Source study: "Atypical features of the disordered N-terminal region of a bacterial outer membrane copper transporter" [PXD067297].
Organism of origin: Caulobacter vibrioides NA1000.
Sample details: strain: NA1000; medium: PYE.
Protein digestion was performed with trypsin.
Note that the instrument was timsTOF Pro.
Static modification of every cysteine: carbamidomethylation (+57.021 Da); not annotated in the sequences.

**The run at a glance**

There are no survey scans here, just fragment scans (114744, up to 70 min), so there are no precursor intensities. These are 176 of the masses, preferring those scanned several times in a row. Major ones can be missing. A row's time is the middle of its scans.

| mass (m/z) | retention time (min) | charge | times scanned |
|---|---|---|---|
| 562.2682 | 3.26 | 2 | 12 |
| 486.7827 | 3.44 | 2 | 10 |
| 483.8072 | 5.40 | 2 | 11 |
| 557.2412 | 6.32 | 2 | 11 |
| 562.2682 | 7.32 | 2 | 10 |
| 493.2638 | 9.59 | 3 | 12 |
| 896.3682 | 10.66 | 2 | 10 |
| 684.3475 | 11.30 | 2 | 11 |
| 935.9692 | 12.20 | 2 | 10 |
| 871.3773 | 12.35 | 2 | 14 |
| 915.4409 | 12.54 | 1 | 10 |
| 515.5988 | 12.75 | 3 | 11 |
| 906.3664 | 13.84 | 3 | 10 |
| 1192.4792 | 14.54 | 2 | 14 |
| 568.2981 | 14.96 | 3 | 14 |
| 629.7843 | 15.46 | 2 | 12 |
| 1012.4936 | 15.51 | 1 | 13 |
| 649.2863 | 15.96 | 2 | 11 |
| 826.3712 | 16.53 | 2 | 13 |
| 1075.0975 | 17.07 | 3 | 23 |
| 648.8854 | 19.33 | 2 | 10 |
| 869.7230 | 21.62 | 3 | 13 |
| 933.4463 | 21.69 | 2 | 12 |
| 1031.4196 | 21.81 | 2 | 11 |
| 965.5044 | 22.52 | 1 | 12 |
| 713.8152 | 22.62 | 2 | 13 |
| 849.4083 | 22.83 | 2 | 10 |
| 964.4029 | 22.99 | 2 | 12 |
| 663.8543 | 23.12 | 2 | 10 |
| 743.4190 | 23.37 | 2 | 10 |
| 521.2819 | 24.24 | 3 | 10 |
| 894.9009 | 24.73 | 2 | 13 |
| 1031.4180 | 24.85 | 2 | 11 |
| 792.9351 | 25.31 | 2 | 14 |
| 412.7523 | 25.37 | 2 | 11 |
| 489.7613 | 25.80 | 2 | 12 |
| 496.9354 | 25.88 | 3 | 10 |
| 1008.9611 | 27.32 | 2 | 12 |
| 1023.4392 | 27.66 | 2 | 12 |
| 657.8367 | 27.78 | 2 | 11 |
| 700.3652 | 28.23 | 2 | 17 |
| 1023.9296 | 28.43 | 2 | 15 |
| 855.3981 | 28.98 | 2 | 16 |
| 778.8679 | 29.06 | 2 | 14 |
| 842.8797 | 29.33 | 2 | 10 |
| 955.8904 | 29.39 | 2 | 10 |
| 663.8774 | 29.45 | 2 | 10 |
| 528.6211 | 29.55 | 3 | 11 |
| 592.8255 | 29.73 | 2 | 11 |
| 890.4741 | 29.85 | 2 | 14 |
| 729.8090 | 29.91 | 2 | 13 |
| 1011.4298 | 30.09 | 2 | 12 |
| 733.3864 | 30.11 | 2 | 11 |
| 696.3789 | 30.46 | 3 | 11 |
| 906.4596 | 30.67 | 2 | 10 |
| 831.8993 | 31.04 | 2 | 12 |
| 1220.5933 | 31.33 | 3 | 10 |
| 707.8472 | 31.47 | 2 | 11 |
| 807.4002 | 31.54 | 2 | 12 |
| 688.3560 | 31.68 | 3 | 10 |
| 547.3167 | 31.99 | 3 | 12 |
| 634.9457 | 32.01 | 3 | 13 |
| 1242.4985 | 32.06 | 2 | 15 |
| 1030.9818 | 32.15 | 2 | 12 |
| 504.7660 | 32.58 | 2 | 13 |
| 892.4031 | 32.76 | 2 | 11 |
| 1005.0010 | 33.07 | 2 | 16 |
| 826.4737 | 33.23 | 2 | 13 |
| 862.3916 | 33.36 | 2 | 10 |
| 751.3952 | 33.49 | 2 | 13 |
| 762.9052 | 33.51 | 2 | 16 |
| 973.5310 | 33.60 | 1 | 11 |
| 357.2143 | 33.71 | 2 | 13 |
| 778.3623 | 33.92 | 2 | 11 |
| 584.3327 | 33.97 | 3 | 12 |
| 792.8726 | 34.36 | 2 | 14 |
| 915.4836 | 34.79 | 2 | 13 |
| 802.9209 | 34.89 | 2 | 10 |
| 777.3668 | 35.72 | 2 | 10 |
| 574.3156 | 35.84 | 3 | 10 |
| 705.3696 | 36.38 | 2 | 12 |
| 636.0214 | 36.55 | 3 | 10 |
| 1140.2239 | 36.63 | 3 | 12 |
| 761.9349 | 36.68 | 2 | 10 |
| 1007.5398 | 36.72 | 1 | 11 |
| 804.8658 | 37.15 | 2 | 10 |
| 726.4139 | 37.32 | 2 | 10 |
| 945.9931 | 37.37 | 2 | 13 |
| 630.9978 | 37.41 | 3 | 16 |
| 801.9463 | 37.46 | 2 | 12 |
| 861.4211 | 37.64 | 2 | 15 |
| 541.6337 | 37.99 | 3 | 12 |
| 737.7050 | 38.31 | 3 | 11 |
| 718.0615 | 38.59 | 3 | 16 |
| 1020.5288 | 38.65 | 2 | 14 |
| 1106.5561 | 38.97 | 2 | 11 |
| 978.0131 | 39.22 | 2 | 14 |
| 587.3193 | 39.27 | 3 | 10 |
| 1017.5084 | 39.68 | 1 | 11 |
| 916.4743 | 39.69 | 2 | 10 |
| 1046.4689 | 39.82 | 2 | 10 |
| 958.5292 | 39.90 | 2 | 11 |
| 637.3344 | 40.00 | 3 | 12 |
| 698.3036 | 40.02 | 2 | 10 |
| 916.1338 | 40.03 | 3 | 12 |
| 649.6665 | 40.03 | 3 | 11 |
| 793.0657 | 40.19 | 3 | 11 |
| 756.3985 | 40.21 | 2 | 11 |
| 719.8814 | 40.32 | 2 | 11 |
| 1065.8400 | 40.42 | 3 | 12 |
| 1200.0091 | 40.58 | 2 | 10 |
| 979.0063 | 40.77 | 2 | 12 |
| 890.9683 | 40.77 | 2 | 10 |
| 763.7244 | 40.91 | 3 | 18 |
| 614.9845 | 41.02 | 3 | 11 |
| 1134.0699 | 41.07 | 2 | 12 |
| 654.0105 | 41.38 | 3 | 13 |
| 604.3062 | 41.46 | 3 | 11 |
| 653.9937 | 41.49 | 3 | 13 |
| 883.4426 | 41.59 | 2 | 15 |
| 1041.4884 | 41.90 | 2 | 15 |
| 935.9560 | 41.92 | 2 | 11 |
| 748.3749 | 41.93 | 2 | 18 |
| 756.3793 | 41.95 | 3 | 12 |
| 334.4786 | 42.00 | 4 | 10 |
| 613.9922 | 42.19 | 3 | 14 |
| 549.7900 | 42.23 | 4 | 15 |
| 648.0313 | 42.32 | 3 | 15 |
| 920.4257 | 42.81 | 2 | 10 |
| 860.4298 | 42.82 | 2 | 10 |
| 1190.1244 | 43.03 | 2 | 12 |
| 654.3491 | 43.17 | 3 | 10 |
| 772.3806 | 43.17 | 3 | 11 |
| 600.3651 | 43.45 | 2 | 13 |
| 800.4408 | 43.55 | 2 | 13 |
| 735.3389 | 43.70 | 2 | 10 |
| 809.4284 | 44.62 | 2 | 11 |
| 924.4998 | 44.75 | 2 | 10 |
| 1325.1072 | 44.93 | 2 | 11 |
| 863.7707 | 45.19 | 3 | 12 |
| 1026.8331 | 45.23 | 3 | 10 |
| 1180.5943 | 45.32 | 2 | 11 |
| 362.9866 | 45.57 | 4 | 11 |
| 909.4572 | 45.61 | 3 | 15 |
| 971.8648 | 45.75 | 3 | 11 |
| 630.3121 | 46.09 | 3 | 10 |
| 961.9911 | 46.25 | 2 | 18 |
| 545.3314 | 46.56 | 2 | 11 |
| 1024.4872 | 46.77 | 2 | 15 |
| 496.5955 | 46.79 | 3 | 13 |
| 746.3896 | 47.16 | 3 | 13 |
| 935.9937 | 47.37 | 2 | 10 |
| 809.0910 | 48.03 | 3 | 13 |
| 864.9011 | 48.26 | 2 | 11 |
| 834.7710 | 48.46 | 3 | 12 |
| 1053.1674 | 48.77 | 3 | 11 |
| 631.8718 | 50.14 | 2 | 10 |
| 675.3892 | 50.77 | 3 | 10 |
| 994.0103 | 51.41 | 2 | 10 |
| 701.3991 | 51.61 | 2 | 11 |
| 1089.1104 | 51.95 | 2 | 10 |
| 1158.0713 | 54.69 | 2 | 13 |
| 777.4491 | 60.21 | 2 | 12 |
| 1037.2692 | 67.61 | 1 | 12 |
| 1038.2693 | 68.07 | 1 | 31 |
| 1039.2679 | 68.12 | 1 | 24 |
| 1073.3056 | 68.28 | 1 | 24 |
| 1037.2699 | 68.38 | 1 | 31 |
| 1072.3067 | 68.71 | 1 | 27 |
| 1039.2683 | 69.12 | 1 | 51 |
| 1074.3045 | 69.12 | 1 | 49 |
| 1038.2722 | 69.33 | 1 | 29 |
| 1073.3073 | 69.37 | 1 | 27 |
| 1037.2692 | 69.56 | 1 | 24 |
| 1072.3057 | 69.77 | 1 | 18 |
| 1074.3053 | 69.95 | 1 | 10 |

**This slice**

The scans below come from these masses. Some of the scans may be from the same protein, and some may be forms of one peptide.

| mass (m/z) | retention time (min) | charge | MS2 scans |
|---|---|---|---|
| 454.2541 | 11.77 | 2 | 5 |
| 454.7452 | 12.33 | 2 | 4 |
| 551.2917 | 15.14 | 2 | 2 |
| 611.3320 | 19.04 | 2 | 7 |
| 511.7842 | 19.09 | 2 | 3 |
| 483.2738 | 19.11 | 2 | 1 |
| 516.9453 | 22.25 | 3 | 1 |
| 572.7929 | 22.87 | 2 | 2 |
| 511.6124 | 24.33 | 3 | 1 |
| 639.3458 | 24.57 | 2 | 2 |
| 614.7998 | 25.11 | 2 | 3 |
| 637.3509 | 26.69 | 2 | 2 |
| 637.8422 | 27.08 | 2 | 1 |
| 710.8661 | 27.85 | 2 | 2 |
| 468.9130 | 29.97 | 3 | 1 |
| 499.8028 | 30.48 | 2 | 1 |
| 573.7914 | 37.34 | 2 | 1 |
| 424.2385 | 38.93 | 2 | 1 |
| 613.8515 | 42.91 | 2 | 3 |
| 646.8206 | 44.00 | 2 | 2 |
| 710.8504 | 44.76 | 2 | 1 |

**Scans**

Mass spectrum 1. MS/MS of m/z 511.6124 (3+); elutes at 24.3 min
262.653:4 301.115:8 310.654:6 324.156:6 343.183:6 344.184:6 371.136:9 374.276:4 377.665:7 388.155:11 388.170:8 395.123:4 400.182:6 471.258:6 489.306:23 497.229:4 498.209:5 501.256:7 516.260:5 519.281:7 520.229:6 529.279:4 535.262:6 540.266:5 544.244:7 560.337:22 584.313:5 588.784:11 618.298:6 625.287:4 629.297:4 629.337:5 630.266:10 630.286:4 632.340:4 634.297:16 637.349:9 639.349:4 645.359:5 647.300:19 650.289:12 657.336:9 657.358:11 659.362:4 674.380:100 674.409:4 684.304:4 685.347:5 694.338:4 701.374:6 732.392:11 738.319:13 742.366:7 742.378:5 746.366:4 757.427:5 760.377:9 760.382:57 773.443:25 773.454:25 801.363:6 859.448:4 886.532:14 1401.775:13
Candidate peptides: {"MKNSWLVNADVKK": "confident"}
Fragment assignments: y_3 = 374.276 | y_4 = 489.306 | y_5 = 560.337 | y_6 = 674.380 | y_7 = 773.454 | y_8 = 886.532 | y_11++ = 637.349 | y_12 = 1401.775 | b_5 = 647.300 | b_5++ = 324.156 | b_6 = 760.382 | b_7 = 859.448 | y_6-NH3 = 657.358 | b_5-H2O = 629.297 | b_5-NH3 = 630.266 | b_6-H2O = 742.366 | b_12-NH3++ = 685.347 | int. NAD = 301.115 | int. VNAD = 400.182 | int. KNSW = 516.260

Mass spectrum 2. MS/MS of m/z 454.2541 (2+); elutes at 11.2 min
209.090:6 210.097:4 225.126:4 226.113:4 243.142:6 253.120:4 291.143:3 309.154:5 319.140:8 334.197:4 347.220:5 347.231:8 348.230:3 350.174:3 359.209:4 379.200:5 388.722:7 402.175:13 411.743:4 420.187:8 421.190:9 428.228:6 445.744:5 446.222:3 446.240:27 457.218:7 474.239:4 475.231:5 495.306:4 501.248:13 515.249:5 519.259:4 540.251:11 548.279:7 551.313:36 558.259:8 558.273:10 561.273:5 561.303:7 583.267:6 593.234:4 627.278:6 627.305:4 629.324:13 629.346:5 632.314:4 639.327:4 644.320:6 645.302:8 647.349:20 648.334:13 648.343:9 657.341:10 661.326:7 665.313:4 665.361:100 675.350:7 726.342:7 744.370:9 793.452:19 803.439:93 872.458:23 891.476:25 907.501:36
Candidate peptides: {"NKNGFTVK": "confident"}
Fragment assignments: y_3 = 347.231 | y_5 = 551.313 | y_6 = 665.361 | y_7 = 793.452 | b_2 = 243.142 | b_5 = 561.273 | y_6-H2O = 647.349 | y_6-NH3 = 648.334 | y_7-NH3++ = 388.722 | b_2-NH3 = 226.113 | b_6-H2O = 644.320 | b_6-NH3 = 645.302 | b_7-NH3 = 744.370 | precursor-NH3++ = 445.744 | int. NGF = 319.140 | int. NGFT = 420.187

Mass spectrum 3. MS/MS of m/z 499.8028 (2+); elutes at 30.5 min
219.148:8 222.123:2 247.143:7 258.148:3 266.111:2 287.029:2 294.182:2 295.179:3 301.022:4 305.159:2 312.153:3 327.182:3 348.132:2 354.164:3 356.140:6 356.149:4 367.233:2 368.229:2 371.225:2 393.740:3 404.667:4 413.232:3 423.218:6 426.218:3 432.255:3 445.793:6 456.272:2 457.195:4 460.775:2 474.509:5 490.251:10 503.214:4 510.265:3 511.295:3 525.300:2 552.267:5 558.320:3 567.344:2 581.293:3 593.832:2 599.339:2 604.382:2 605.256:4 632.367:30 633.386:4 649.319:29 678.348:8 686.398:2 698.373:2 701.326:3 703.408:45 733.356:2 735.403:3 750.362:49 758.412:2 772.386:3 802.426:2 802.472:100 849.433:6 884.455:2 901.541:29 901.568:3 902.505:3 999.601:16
Candidate peptides: {"PVVASIGLSR": "confident"}
Fragment assignments: y_4 = 432.255 | y_6 = 632.367 | y_7 = 703.408 | y_8 = 802.472 | y_9 = 901.541 | b_4 = 367.233 | b_6 = 567.344 | int. VASI = 371.225

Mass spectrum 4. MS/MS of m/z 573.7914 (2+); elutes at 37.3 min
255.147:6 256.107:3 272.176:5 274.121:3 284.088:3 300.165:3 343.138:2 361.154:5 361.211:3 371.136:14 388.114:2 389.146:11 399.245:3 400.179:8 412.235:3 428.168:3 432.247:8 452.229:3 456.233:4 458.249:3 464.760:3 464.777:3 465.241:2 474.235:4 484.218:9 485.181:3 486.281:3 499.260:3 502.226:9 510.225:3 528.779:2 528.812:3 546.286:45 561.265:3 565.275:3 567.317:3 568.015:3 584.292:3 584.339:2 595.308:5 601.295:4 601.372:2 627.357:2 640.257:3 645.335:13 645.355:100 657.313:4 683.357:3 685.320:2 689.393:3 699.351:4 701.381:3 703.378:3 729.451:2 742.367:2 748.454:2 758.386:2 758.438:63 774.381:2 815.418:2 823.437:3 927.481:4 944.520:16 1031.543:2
Candidate peptides: {"N[+0.9840]SWLVNADVK": "confident"}
Fragment assignments: y_3 = 361.211 | y_4 = 432.247 | y_5 = 546.286 | y_6 = 645.355 | y_7 = 758.438 | y_8 = 944.520 | y_9 = 1031.543 | b_3 = 389.146 | b_4 = 502.226 | b_5 = 601.295 | y_6-H2O = 627.357 | y_8-NH3 = 927.481 | b_3-H2O = 371.136 | b_4-H2O = 484.218 | a_3 = 361.154 | a_4 = 474.235 | precursor-NH3++ = 565.275 | int. VNAD = 400.179

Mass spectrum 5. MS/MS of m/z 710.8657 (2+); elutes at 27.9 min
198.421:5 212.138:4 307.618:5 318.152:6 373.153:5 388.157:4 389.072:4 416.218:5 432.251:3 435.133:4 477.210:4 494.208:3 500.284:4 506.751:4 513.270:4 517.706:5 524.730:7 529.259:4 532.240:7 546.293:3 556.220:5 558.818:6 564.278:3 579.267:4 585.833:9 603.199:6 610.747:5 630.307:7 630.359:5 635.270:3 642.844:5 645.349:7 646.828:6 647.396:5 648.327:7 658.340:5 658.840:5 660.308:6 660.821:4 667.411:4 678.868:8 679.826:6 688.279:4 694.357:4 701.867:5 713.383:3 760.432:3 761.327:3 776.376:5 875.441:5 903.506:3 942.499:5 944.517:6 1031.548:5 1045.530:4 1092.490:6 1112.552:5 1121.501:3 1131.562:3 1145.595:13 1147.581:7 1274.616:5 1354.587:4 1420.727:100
Compared with scan 4, this peptide measures about 274.15 Da heavier. Recurring here: scan 4's y_4, y_5, y_6, y_8 and y_9. Moved by the same mass: that scan's b_4 to 776.376 (b_6 here), b_5 to 875.441 (b_7 here).
Candidate peptides: {"M[+15.9949]KNSWLVNADVK": "confident"}
Fragment assignments: y_4 = 432.251 | y_5 = 546.293 | y_6 = 645.349 | y_8 = 944.517 | y_9 = 1031.548 | y_10 = 1145.595 | b_4 = 477.210 | b_6 = 776.376 | b_7 = 875.441 | b_11 = 1274.616 | y_5-NH3 = 529.259 | b_2-CH4SO = 212.138 | b_3-NH3 = 373.153 | b_10-H2O++ = 579.267 | precursor-CH4SO++ = 678.868 | precursor-H2O++ = 701.867 | precursor = 1420.727

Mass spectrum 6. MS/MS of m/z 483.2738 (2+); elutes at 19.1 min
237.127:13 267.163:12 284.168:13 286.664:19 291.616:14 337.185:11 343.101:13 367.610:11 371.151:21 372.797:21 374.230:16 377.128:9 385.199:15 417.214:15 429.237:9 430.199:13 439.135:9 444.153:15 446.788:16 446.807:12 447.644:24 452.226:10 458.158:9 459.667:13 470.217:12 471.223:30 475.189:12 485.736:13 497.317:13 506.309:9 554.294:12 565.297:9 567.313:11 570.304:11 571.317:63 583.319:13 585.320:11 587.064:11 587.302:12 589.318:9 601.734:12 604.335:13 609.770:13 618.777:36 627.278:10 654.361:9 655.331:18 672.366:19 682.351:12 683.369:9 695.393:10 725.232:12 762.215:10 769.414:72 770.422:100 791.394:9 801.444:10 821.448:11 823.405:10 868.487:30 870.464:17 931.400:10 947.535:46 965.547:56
Candidate peptides: {"PGTDVLVHK": "leaning"}
Fragment assignments: y_2 = 284.168 | y_8 = 868.487 | b_4 = 371.151 | b_5 = 470.217 | b_6-H2O = 565.297

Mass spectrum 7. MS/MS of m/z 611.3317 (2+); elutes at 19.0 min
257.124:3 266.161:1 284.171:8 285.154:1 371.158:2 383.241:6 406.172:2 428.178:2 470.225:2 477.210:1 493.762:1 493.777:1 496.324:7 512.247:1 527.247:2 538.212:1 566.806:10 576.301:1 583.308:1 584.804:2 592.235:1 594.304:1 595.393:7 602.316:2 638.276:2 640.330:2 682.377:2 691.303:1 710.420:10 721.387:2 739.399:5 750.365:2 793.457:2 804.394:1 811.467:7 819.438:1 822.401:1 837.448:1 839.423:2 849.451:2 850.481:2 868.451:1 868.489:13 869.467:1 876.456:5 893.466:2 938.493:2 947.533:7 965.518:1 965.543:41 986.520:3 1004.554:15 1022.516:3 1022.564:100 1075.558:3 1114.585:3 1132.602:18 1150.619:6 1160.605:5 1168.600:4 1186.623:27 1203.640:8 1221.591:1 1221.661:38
Candidate peptides: {"AQGPGTDVLVHK": "confident"}
Fragment assignments: y_2 = 284.171 | y_3 = 383.241 | y_4 = 496.324 | y_5 = 595.393 | y_6 = 710.420 | y_7 = 811.467 | y_8 = 868.489 | y_9 = 965.543 | y_10 = 1022.564 | y_11 = 1150.619 | b_3 = 257.124 | b_6 = 512.247 | b_9 = 839.423 | b_10 = 938.493 | b_11 = 1075.558 | y_2-H2O = 266.161 | y_7-H2O = 793.457 | y_8-H2O = 850.481 | y_9-H2O = 947.533 | y_10-H2O = 1004.554 | y_11-H2O = 1132.602 | y_11-H2O++ = 566.806 | b_9-NH3 = 822.401 | precursor = 1221.661 | int. PGTD = 371.158 | int. PGTDV = 470.225 | int. PGTDVL = 583.308

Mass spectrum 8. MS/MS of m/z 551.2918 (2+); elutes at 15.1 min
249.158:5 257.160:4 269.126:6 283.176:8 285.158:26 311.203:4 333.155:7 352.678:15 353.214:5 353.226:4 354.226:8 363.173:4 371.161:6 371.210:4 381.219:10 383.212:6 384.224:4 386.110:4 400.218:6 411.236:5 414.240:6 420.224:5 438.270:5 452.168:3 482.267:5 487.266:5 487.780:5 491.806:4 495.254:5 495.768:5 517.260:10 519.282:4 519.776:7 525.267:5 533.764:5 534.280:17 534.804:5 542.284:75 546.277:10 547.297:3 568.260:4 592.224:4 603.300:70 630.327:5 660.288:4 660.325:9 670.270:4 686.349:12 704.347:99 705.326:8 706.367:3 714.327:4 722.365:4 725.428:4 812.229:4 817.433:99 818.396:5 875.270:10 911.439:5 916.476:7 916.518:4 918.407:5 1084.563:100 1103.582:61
Candidate peptides: {"QGVITGYHAR": "confident"}
Fragment assignments: y_3 = 383.212 | y_4 = 546.277 | y_5 = 603.300 | y_6 = 704.347 | y_6++ = 352.678 | y_7 = 817.433 | y_9++ = 487.266 | b_3 = 285.158 | y_6-H2O = 686.349 | y_7-H2O++ = 400.218 | b_4-NH3 = 381.219 | b_5-NH3 = 482.267 | a_3 = 257.160 | precursor-H2O++ = 542.284

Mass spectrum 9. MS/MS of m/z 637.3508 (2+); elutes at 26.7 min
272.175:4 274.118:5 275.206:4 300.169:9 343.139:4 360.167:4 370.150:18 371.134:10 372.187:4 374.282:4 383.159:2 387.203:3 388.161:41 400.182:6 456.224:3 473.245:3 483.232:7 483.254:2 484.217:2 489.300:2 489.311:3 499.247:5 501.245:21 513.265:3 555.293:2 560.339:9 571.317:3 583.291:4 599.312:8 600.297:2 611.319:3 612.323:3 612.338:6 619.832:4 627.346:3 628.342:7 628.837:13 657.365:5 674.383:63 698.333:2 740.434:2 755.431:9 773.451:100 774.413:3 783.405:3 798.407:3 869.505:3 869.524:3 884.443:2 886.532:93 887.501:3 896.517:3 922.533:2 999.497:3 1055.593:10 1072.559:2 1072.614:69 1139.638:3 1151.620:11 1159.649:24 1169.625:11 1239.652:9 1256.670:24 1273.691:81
Relative to scan 1, the neutral mass is about 259.13 Da lighter. Recurring here: scan 1's y_3, y_4, y_5, y_6, y_7 and y_8. Moved by the same mass: scan 1's b_5 to 388.161 (b_3 here), b_6 to 501.245 (b_4 here).
Candidate peptides: {"NSWLVNADVKK": "confident"}
Fragment assignments: y_2 = 275.206 | y_3 = 374.282 | y_4 = 489.300 | y_5 = 560.339 | y_6 = 674.383 | y_7 = 773.451 | y_8 = 886.532 | y_9 = 1072.614 | y_10 = 1159.649 | b_3 = 388.161 | b_4 = 501.245 | b_9 = 999.497 | y_6-NH3 = 657.365 | y_7-H2O = 755.431 | y_8-NH3 = 869.505 | y_9-NH3 = 1055.593 | y_10-H2O++ = 571.317 | b_3-H2O = 370.150 | b_3-NH3 = 371.134 | b_4-H2O = 483.232 | b_4-NH3 = 484.217 | b_5-NH3 = 583.291 | b_10-H2O++ = 555.293 | a_3 = 360.167 | precursor-H2O++ = 628.342 | precursor-NH3++ = 628.837 | precursor = 1273.691 | int. WL-CO = 272.175 | int. SW = 274.118 | int. WL = 300.169 | int. SWL = 387.203 | int. VNAD = 400.182

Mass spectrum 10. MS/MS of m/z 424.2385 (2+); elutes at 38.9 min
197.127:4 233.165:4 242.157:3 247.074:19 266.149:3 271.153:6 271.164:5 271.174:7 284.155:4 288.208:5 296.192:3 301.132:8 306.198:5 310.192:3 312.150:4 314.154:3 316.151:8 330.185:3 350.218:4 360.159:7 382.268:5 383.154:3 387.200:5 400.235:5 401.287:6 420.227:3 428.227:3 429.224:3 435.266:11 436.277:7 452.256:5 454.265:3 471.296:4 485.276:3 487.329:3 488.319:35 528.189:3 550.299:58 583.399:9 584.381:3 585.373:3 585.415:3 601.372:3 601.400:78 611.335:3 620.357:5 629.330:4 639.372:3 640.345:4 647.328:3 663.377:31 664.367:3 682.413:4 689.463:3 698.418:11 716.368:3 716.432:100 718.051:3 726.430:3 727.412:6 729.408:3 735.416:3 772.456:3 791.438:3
Candidate peptides: {"MDLSILR": "confident"}
Fragment assignments: y_2 = 288.208 | y_3 = 401.287 | y_4 = 488.319 | y_5 = 601.400 | y_6 = 716.432 | b_2 = 247.074 | b_3 = 360.159 | y_2-NH3 = 271.174 | y_4-NH3 = 471.296 | y_5-H2O = 583.399 | y_5-NH3 = 584.381 | y_6-H2O = 698.418 | int. DLS = 316.151

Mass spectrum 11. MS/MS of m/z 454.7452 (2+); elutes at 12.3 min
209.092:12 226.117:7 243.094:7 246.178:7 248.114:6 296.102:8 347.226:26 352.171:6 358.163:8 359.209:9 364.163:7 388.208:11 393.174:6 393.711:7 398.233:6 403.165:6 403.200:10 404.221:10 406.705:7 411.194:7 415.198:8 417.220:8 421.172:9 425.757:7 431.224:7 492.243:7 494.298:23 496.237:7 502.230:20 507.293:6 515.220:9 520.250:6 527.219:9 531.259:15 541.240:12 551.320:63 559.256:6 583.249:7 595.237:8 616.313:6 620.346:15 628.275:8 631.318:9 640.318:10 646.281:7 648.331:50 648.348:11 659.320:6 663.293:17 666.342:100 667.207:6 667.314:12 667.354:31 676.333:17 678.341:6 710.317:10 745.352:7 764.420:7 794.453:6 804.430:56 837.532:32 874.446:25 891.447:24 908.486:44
Candidate peptides: {"DKNGFTVK": "fairly confident"}
Fragment assignments: y_2 = 246.178 | y_3 = 347.226 | y_4 = 494.298 | y_5 = 551.320 | b_4 = 415.198 | y_6-NH3 = 648.331 | b_2-H2O = 226.117 | b_6-NH3 = 646.281 | b_7-NH3 = 745.352 | precursor = 908.486

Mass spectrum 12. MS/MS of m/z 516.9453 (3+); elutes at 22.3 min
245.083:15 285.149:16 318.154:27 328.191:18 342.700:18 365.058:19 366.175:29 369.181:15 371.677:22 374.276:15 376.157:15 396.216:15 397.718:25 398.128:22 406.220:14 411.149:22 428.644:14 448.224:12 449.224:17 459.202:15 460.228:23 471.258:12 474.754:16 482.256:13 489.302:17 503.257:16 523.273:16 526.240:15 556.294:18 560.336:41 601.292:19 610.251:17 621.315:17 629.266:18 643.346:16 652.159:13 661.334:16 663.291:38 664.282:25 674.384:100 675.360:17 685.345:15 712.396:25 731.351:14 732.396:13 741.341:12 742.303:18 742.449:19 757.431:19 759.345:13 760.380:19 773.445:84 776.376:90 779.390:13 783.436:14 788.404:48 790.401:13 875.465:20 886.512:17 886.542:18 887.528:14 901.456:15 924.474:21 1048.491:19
Against scan 1, the neutral mass is about 16.00 Da heavier. Shared peaks include scan 1's y_3, y_4, y_5, y_6, y_7 and y_8. Shifted by that mass: scan 1's b_5 to 663.291, b_6 to 776.376.
Candidate peptides: {"M[+15.9949]KNSWLVNADVKK": "confident"}
Fragment assignments: y_3 = 374.276 | y_4 = 489.302 | y_5 = 560.336 | y_6 = 674.384 | y_7 = 773.445 | y_8 = 886.542 | b_5 = 663.291 | b_6 = 776.376 | b_4-H2O = 459.202 | b_6-NH3 = 759.345

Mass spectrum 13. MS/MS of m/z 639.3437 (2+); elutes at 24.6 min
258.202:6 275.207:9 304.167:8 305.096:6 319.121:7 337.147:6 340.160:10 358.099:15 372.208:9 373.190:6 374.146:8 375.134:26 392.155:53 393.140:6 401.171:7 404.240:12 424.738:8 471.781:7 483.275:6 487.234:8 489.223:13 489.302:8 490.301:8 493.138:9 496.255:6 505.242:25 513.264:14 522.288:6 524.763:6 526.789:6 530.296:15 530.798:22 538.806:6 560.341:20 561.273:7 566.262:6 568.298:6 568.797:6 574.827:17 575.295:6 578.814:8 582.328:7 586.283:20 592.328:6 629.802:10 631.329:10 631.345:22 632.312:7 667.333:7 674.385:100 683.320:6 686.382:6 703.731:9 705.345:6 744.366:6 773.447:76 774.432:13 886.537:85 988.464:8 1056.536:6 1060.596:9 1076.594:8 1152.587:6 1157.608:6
Relative to scan 9, this peptide measures about 3.99 Da heavier. The peaks in common include that scan's y_2, y_4, y_5, y_6, y_7 and y_8. Shifted by that mass: scan 9's b_3 to 392.155, b_4 to 505.242, y_9 to 1076.594.
Candidate peptides: {"NSW[+3.9949]LVNADVKK": "fairly confident"}
Fragment assignments: y_2 = 275.207 | y_4 = 489.302 | y_5 = 560.341 | y_6 = 674.385 | y_7 = 773.447 | y_8 = 886.537 | y_9 = 1076.594 | y_9++ = 538.806 | y_10++ = 582.328 | b_3 = 392.155 | b_4 = 505.242 | y_9-NH3++ = 530.296 | b_3-H2O = 374.146 | b_3-NH3 = 375.134 | b_4-H2O = 487.234 | int. W[+3.9949]L = 304.167

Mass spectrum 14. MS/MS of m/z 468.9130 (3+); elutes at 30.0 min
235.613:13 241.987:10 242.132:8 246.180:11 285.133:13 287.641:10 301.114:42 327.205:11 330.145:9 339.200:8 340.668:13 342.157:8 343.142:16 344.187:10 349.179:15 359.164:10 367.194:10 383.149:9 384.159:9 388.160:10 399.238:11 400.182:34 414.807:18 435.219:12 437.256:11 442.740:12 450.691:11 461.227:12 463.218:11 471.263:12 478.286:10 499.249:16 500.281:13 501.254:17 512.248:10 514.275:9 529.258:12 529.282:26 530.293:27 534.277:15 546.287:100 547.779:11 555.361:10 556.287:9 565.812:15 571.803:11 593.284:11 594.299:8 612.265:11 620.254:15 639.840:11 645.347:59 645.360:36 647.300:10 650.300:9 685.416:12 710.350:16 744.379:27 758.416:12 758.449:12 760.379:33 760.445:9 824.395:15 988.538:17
Relative to scan 5, the neutral mass is about 16.00 Da lighter. The peaks in common include scan 5's y_5 and y_6. Moved by the same mass: that scan's b_6 to 760.379.
Candidate peptides: {"MKNSWLVNADVK": "fairly confident"}
Fragment assignments: y_2 = 246.180 | y_5 = 546.287 | y_6 = 645.360 | y_7 = 758.449 | b_4 = 461.227 | b_5 = 647.300 | b_6 = 760.379 | y_3-NH3 = 344.187 | y_5-NH3 = 529.258 | b_2-H2O = 242.132 | int. NAD = 301.114 | int. LVN = 327.205 | int. NSW = 388.160 | int. WLV = 399.238 | int. VNAD = 400.182

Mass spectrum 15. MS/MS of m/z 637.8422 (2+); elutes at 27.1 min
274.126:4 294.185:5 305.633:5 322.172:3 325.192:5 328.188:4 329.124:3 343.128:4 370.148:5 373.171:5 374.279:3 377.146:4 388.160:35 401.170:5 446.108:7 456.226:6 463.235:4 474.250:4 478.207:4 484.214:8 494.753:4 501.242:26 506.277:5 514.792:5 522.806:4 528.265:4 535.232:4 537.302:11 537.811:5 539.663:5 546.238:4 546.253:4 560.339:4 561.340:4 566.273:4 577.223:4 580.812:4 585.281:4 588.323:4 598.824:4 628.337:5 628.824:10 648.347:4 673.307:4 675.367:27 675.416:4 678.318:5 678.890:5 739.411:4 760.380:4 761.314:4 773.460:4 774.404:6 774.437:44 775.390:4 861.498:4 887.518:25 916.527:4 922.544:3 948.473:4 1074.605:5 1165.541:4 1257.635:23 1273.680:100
Relative to scan 9, the neutral mass is about 0.98 Da heavier. Recurring here: that scan's b_3, b_4, y_3 and y_5. Moved by the same mass: scan 9's y_6 to 675.367, y_7 to 774.437, y_8 to 887.518.
Candidate peptides: {"NSWLVN[+0.9840]ADVKK": "confident"}
Fragment assignments: y_3 = 374.279 | y_5 = 560.339 | y_6 = 675.367 | y_7 = 774.437 | y_8 = 887.518 | y_9++ = 537.302 | y_10++ = 580.812 | b_3 = 388.160 | b_4 = 501.242 | b_3-H2O = 370.148 | b_4-NH3 = 484.214 | int. LVN[+0.9840] = 328.188

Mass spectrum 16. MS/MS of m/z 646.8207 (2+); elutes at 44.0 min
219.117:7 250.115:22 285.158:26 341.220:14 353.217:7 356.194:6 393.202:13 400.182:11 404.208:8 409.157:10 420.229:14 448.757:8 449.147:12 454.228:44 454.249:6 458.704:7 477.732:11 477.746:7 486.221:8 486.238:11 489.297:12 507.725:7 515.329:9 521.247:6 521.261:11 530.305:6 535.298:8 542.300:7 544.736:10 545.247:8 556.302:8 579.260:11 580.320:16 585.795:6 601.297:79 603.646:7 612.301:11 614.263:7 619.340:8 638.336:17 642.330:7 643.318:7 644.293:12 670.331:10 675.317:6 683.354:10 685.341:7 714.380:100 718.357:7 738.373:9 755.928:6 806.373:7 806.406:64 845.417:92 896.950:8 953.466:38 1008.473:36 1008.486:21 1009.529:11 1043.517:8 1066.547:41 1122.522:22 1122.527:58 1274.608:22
Candidate peptides: {"GLNYMLFYSGK": "confident"}
Fragment assignments: y_4 = 454.228 | y_5 = 601.297 | y_6 = 714.380 | y_7 = 845.417 | y_8 = 1008.486 | y_9 = 1122.527 | b_3 = 285.158 | b_5 = 579.260 | b_6-NH3 = 675.317 | int. NYM = 409.157

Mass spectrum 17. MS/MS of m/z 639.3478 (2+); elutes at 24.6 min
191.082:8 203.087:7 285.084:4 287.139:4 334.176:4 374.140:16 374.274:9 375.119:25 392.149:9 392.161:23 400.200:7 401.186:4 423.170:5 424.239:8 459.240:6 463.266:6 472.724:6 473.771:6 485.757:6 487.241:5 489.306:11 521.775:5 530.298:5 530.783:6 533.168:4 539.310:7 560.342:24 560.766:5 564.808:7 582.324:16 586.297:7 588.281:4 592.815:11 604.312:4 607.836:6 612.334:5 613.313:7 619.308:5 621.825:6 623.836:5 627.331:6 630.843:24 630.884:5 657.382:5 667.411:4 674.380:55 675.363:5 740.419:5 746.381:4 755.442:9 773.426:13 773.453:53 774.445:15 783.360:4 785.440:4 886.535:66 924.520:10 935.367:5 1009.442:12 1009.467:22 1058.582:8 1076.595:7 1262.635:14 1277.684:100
Same precursor as scan 13 and at about the same time. Shared peaks include scan 13's b_3, y_4, y_5, y_6, y_7, y_8, y_9 and y_10++.
Candidate peptides: {"NSW[+3.9949]LVNADVKK": "fairly confident"}
Fragment assignments: y_3 = 374.274 | y_4 = 489.306 | y_5 = 560.342 | y_6 = 674.380 | y_7 = 773.453 | y_8 = 886.535 | y_9 = 1076.595 | y_10++ = 582.324 | b_3 = 392.161 | b_5 = 604.312 | y_7-H2O = 755.442 | y_9-H2O = 1058.582 | y_9-NH3++ = 530.298 | b_3-H2O = 374.140 | b_5-H2O = 586.297 | precursor-NH3++ = 630.843 | precursor = 1277.684

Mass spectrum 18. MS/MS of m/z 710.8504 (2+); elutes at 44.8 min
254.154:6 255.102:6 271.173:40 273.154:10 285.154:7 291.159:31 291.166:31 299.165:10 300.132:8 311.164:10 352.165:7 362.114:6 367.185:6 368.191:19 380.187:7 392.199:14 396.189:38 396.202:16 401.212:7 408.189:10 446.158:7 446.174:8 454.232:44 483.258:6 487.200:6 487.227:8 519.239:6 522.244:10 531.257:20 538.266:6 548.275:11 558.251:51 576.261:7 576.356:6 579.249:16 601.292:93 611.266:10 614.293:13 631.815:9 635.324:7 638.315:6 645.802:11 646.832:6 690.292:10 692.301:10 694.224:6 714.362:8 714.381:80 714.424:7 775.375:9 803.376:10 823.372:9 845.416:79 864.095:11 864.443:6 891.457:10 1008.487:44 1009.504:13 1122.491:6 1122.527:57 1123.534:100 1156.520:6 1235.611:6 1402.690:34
Against scan 16, the neutral mass is about 128.06 Da heavier. Shared peaks include scan 16's y_4, y_5, y_6, y_7, y_8 and y_9.
Candidate peptides: {"GAGLNYMLFYSGK": "confident"}
Fragment assignments: y_3 = 291.166 | y_4 = 454.232 | y_5 = 601.292 | y_6 = 714.381 | y_7 = 845.416 | y_8 = 1008.487 | y_9 = 1122.527 | y_10 = 1235.611 | y_3-H2O = 273.154 | y_11-NH3++ = 638.315 | b_5-NH3 = 396.189 | b_7-NH3 = 690.292 | b_8-NH3 = 803.376 | int. GLN = 285.154 | int. MLF = 392.199

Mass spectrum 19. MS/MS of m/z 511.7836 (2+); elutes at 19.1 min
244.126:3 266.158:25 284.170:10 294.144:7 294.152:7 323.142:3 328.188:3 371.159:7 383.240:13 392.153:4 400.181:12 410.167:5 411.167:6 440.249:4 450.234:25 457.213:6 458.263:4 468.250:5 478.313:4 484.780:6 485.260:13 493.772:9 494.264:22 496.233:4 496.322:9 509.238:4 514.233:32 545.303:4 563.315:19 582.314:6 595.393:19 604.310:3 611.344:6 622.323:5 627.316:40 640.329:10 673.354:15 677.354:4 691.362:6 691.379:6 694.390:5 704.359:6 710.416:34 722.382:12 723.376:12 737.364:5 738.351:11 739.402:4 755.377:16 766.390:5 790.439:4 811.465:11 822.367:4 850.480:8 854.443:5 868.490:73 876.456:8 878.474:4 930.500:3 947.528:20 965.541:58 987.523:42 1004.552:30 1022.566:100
Compared with scan 7, the neutral mass is about 199.10 Da lighter. Recurring here: scan 7's y_2, y_3, y_4, y_5, y_6, y_7, y_8 and y_9. Moved by the same mass: scan 7's b_9 to 640.329 (b_7 here), b_10 to 739.402 (b_8 here), b_11 to 876.456 (b_9 here).
Candidate peptides: {"GPGTDVLVHK": "confident"}
Fragment assignments: y_2 = 284.170 | y_3 = 383.240 | y_4 = 496.322 | y_5 = 595.393 | y_6 = 710.416 | y_7 = 811.465 | y_8 = 868.490 | y_9 = 965.541 | b_7 = 640.329 | b_8 = 739.402 | b_9 = 876.456 | y_2-H2O = 266.158 | y_4-H2O = 478.313 | y_8-H2O = 850.480 | y_9-H2O = 947.528 | b_5-H2O = 410.167 | b_6-H2O = 509.238 | b_7-H2O = 622.323 | precursor = 1022.566 | int. DVL = 328.188

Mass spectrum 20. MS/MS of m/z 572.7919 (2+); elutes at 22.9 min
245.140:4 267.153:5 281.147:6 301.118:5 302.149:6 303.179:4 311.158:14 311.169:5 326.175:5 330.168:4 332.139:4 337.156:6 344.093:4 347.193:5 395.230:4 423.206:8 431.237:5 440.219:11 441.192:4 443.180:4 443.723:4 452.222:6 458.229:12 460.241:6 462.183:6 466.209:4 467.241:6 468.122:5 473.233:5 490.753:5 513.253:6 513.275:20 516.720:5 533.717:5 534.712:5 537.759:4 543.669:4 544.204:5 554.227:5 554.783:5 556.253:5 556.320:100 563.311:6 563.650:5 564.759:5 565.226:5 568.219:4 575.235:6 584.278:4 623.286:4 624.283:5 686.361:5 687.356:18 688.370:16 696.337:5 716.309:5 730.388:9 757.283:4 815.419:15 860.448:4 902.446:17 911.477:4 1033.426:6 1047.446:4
Candidate peptides: {"ELSQMPGVQR": "confident"}
Fragment assignments: y_2 = 303.179 | y_5 = 556.320 | y_6 = 687.356 | y_7 = 815.419 | y_8 = 902.446 | b_3 = 330.168 | b_4 = 458.229 | b_4-H2O = 440.219 | b_4-NH3 = 441.192

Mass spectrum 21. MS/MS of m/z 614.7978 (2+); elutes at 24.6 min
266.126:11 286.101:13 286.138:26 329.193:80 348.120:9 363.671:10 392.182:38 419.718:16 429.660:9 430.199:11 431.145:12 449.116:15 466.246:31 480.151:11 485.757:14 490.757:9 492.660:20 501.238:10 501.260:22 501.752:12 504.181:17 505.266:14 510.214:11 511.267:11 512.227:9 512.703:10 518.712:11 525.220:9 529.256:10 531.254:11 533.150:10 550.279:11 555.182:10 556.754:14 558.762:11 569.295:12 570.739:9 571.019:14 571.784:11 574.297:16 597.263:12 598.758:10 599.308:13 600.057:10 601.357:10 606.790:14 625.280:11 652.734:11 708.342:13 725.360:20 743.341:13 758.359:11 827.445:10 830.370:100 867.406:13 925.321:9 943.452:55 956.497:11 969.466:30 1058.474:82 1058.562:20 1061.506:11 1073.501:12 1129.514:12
Candidate peptides: {"VADLSQSMSYK": "confident"}
Fragment assignments: y_6 = 743.341 | y_7 = 830.370 | y_8 = 943.452 | y_9 = 1058.474 | y_10 = 1129.514 | b_3 = 286.138 | y_5-H2O = 597.263 | y_10-NH3++ = 556.754

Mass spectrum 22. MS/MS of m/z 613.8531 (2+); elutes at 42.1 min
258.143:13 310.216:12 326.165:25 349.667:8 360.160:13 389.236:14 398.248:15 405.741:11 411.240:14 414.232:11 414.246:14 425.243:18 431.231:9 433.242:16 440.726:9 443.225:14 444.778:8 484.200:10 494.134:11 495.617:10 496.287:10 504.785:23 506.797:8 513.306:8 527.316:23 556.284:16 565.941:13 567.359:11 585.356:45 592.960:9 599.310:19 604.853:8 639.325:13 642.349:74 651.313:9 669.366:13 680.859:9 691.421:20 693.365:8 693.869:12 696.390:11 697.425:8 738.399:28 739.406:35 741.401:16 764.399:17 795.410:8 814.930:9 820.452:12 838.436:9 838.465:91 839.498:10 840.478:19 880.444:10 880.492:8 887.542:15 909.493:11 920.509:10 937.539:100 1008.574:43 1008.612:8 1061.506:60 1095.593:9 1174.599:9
Candidate peptides: {"AKVDLDPVVASI": "confident"}
Fragment assignments: y_4 = 389.236 | y_6 = 585.356 | b_4 = 414.232 | b_5 = 527.316 | b_6 = 642.349 | b_7 = 739.406 | b_8 = 838.465 | b_9 = 937.539 | b_10 = 1008.574 | b_10++ = 504.785 | b_11 = 1095.593 | y_6-H2O = 567.359 | b_8-H2O = 820.452 | b_9-NH3 = 920.509 | precursor-H2O++ = 604.853 | int. VAS = 258.143

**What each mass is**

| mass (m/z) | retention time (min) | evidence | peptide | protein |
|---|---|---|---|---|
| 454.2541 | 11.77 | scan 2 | NKNGFTVK | ompW |
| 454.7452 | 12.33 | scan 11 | DKNGFTVK | ompW (or a close relative) |
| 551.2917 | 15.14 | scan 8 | QGVITGYHAR | AsnC-family transcriptional regulator (A0A0H3CB46) |
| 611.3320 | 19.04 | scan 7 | AQGPGTDVLVHK | ompW |
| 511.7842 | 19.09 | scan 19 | GPGTDVLVHK | ompW |
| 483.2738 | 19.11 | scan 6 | PGTDVLVHK (uncertain) | ompW, if the peptide is right |
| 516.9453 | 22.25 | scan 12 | M[+15.9949]KNSWLVNADVKK | ompW |
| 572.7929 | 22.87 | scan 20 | ELSQMPGVQR | AsnC-family transcriptional regulator (A0A0H3CB46) |
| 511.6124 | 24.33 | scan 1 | MKNSWLVNADVKK | ompW |
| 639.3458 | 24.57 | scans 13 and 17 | NSW[+3.9949]LVNADVKK | ompW |
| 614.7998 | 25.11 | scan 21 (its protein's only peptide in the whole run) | VADLSQSMSYK | Cyclohexanone monooxygenase (A0A0H3CB53) (rests on one peptide) |
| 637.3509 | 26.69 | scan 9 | NSWLVNADVKK | ompW |
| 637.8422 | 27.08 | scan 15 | NSWLVN[+0.9840]ADVKK | ompW |
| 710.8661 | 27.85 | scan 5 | M[+15.9949]KNSWLVNADVK | ompW |
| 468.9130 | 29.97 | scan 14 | MKNSWLVNADVK | ompW |
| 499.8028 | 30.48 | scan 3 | PVVASIGLSR | ompW |
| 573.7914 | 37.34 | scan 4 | N[+0.9840]SWLVNADVK | ompW |
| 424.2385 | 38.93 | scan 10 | MDLSILR | AsnC-family transcriptional regulator (A0A0H3CB46) |
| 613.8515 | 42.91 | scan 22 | AKVDLDPVVASI | ompW |
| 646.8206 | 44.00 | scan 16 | GLNYMLFYSGK | ompW |
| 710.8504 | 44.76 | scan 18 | GAGLNYMLFYSGK | ompW |

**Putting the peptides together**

- Scans 1, 2, 3, 4, 5, 7, 9, 11, 12, 13, 14, 15, 16, 17, 18, 19 and 22: 12 peptides of OmpW family outer membrane cation channel (ompW, A0A0H3C811). These scans cover residues 96-107, 132-152, 169-181 and 197-212 of its 214 residues. 1 of the peptides could also come from a close relative. Scan 6 may belong here too.
- Scans 8, 10 and 20: 3 peptides of AsnC-family transcriptional regulator (CCNA_02981, A0A0H3CB46). These scans cover residues 7-13, 47-56 and 123-132 of its 152 residues.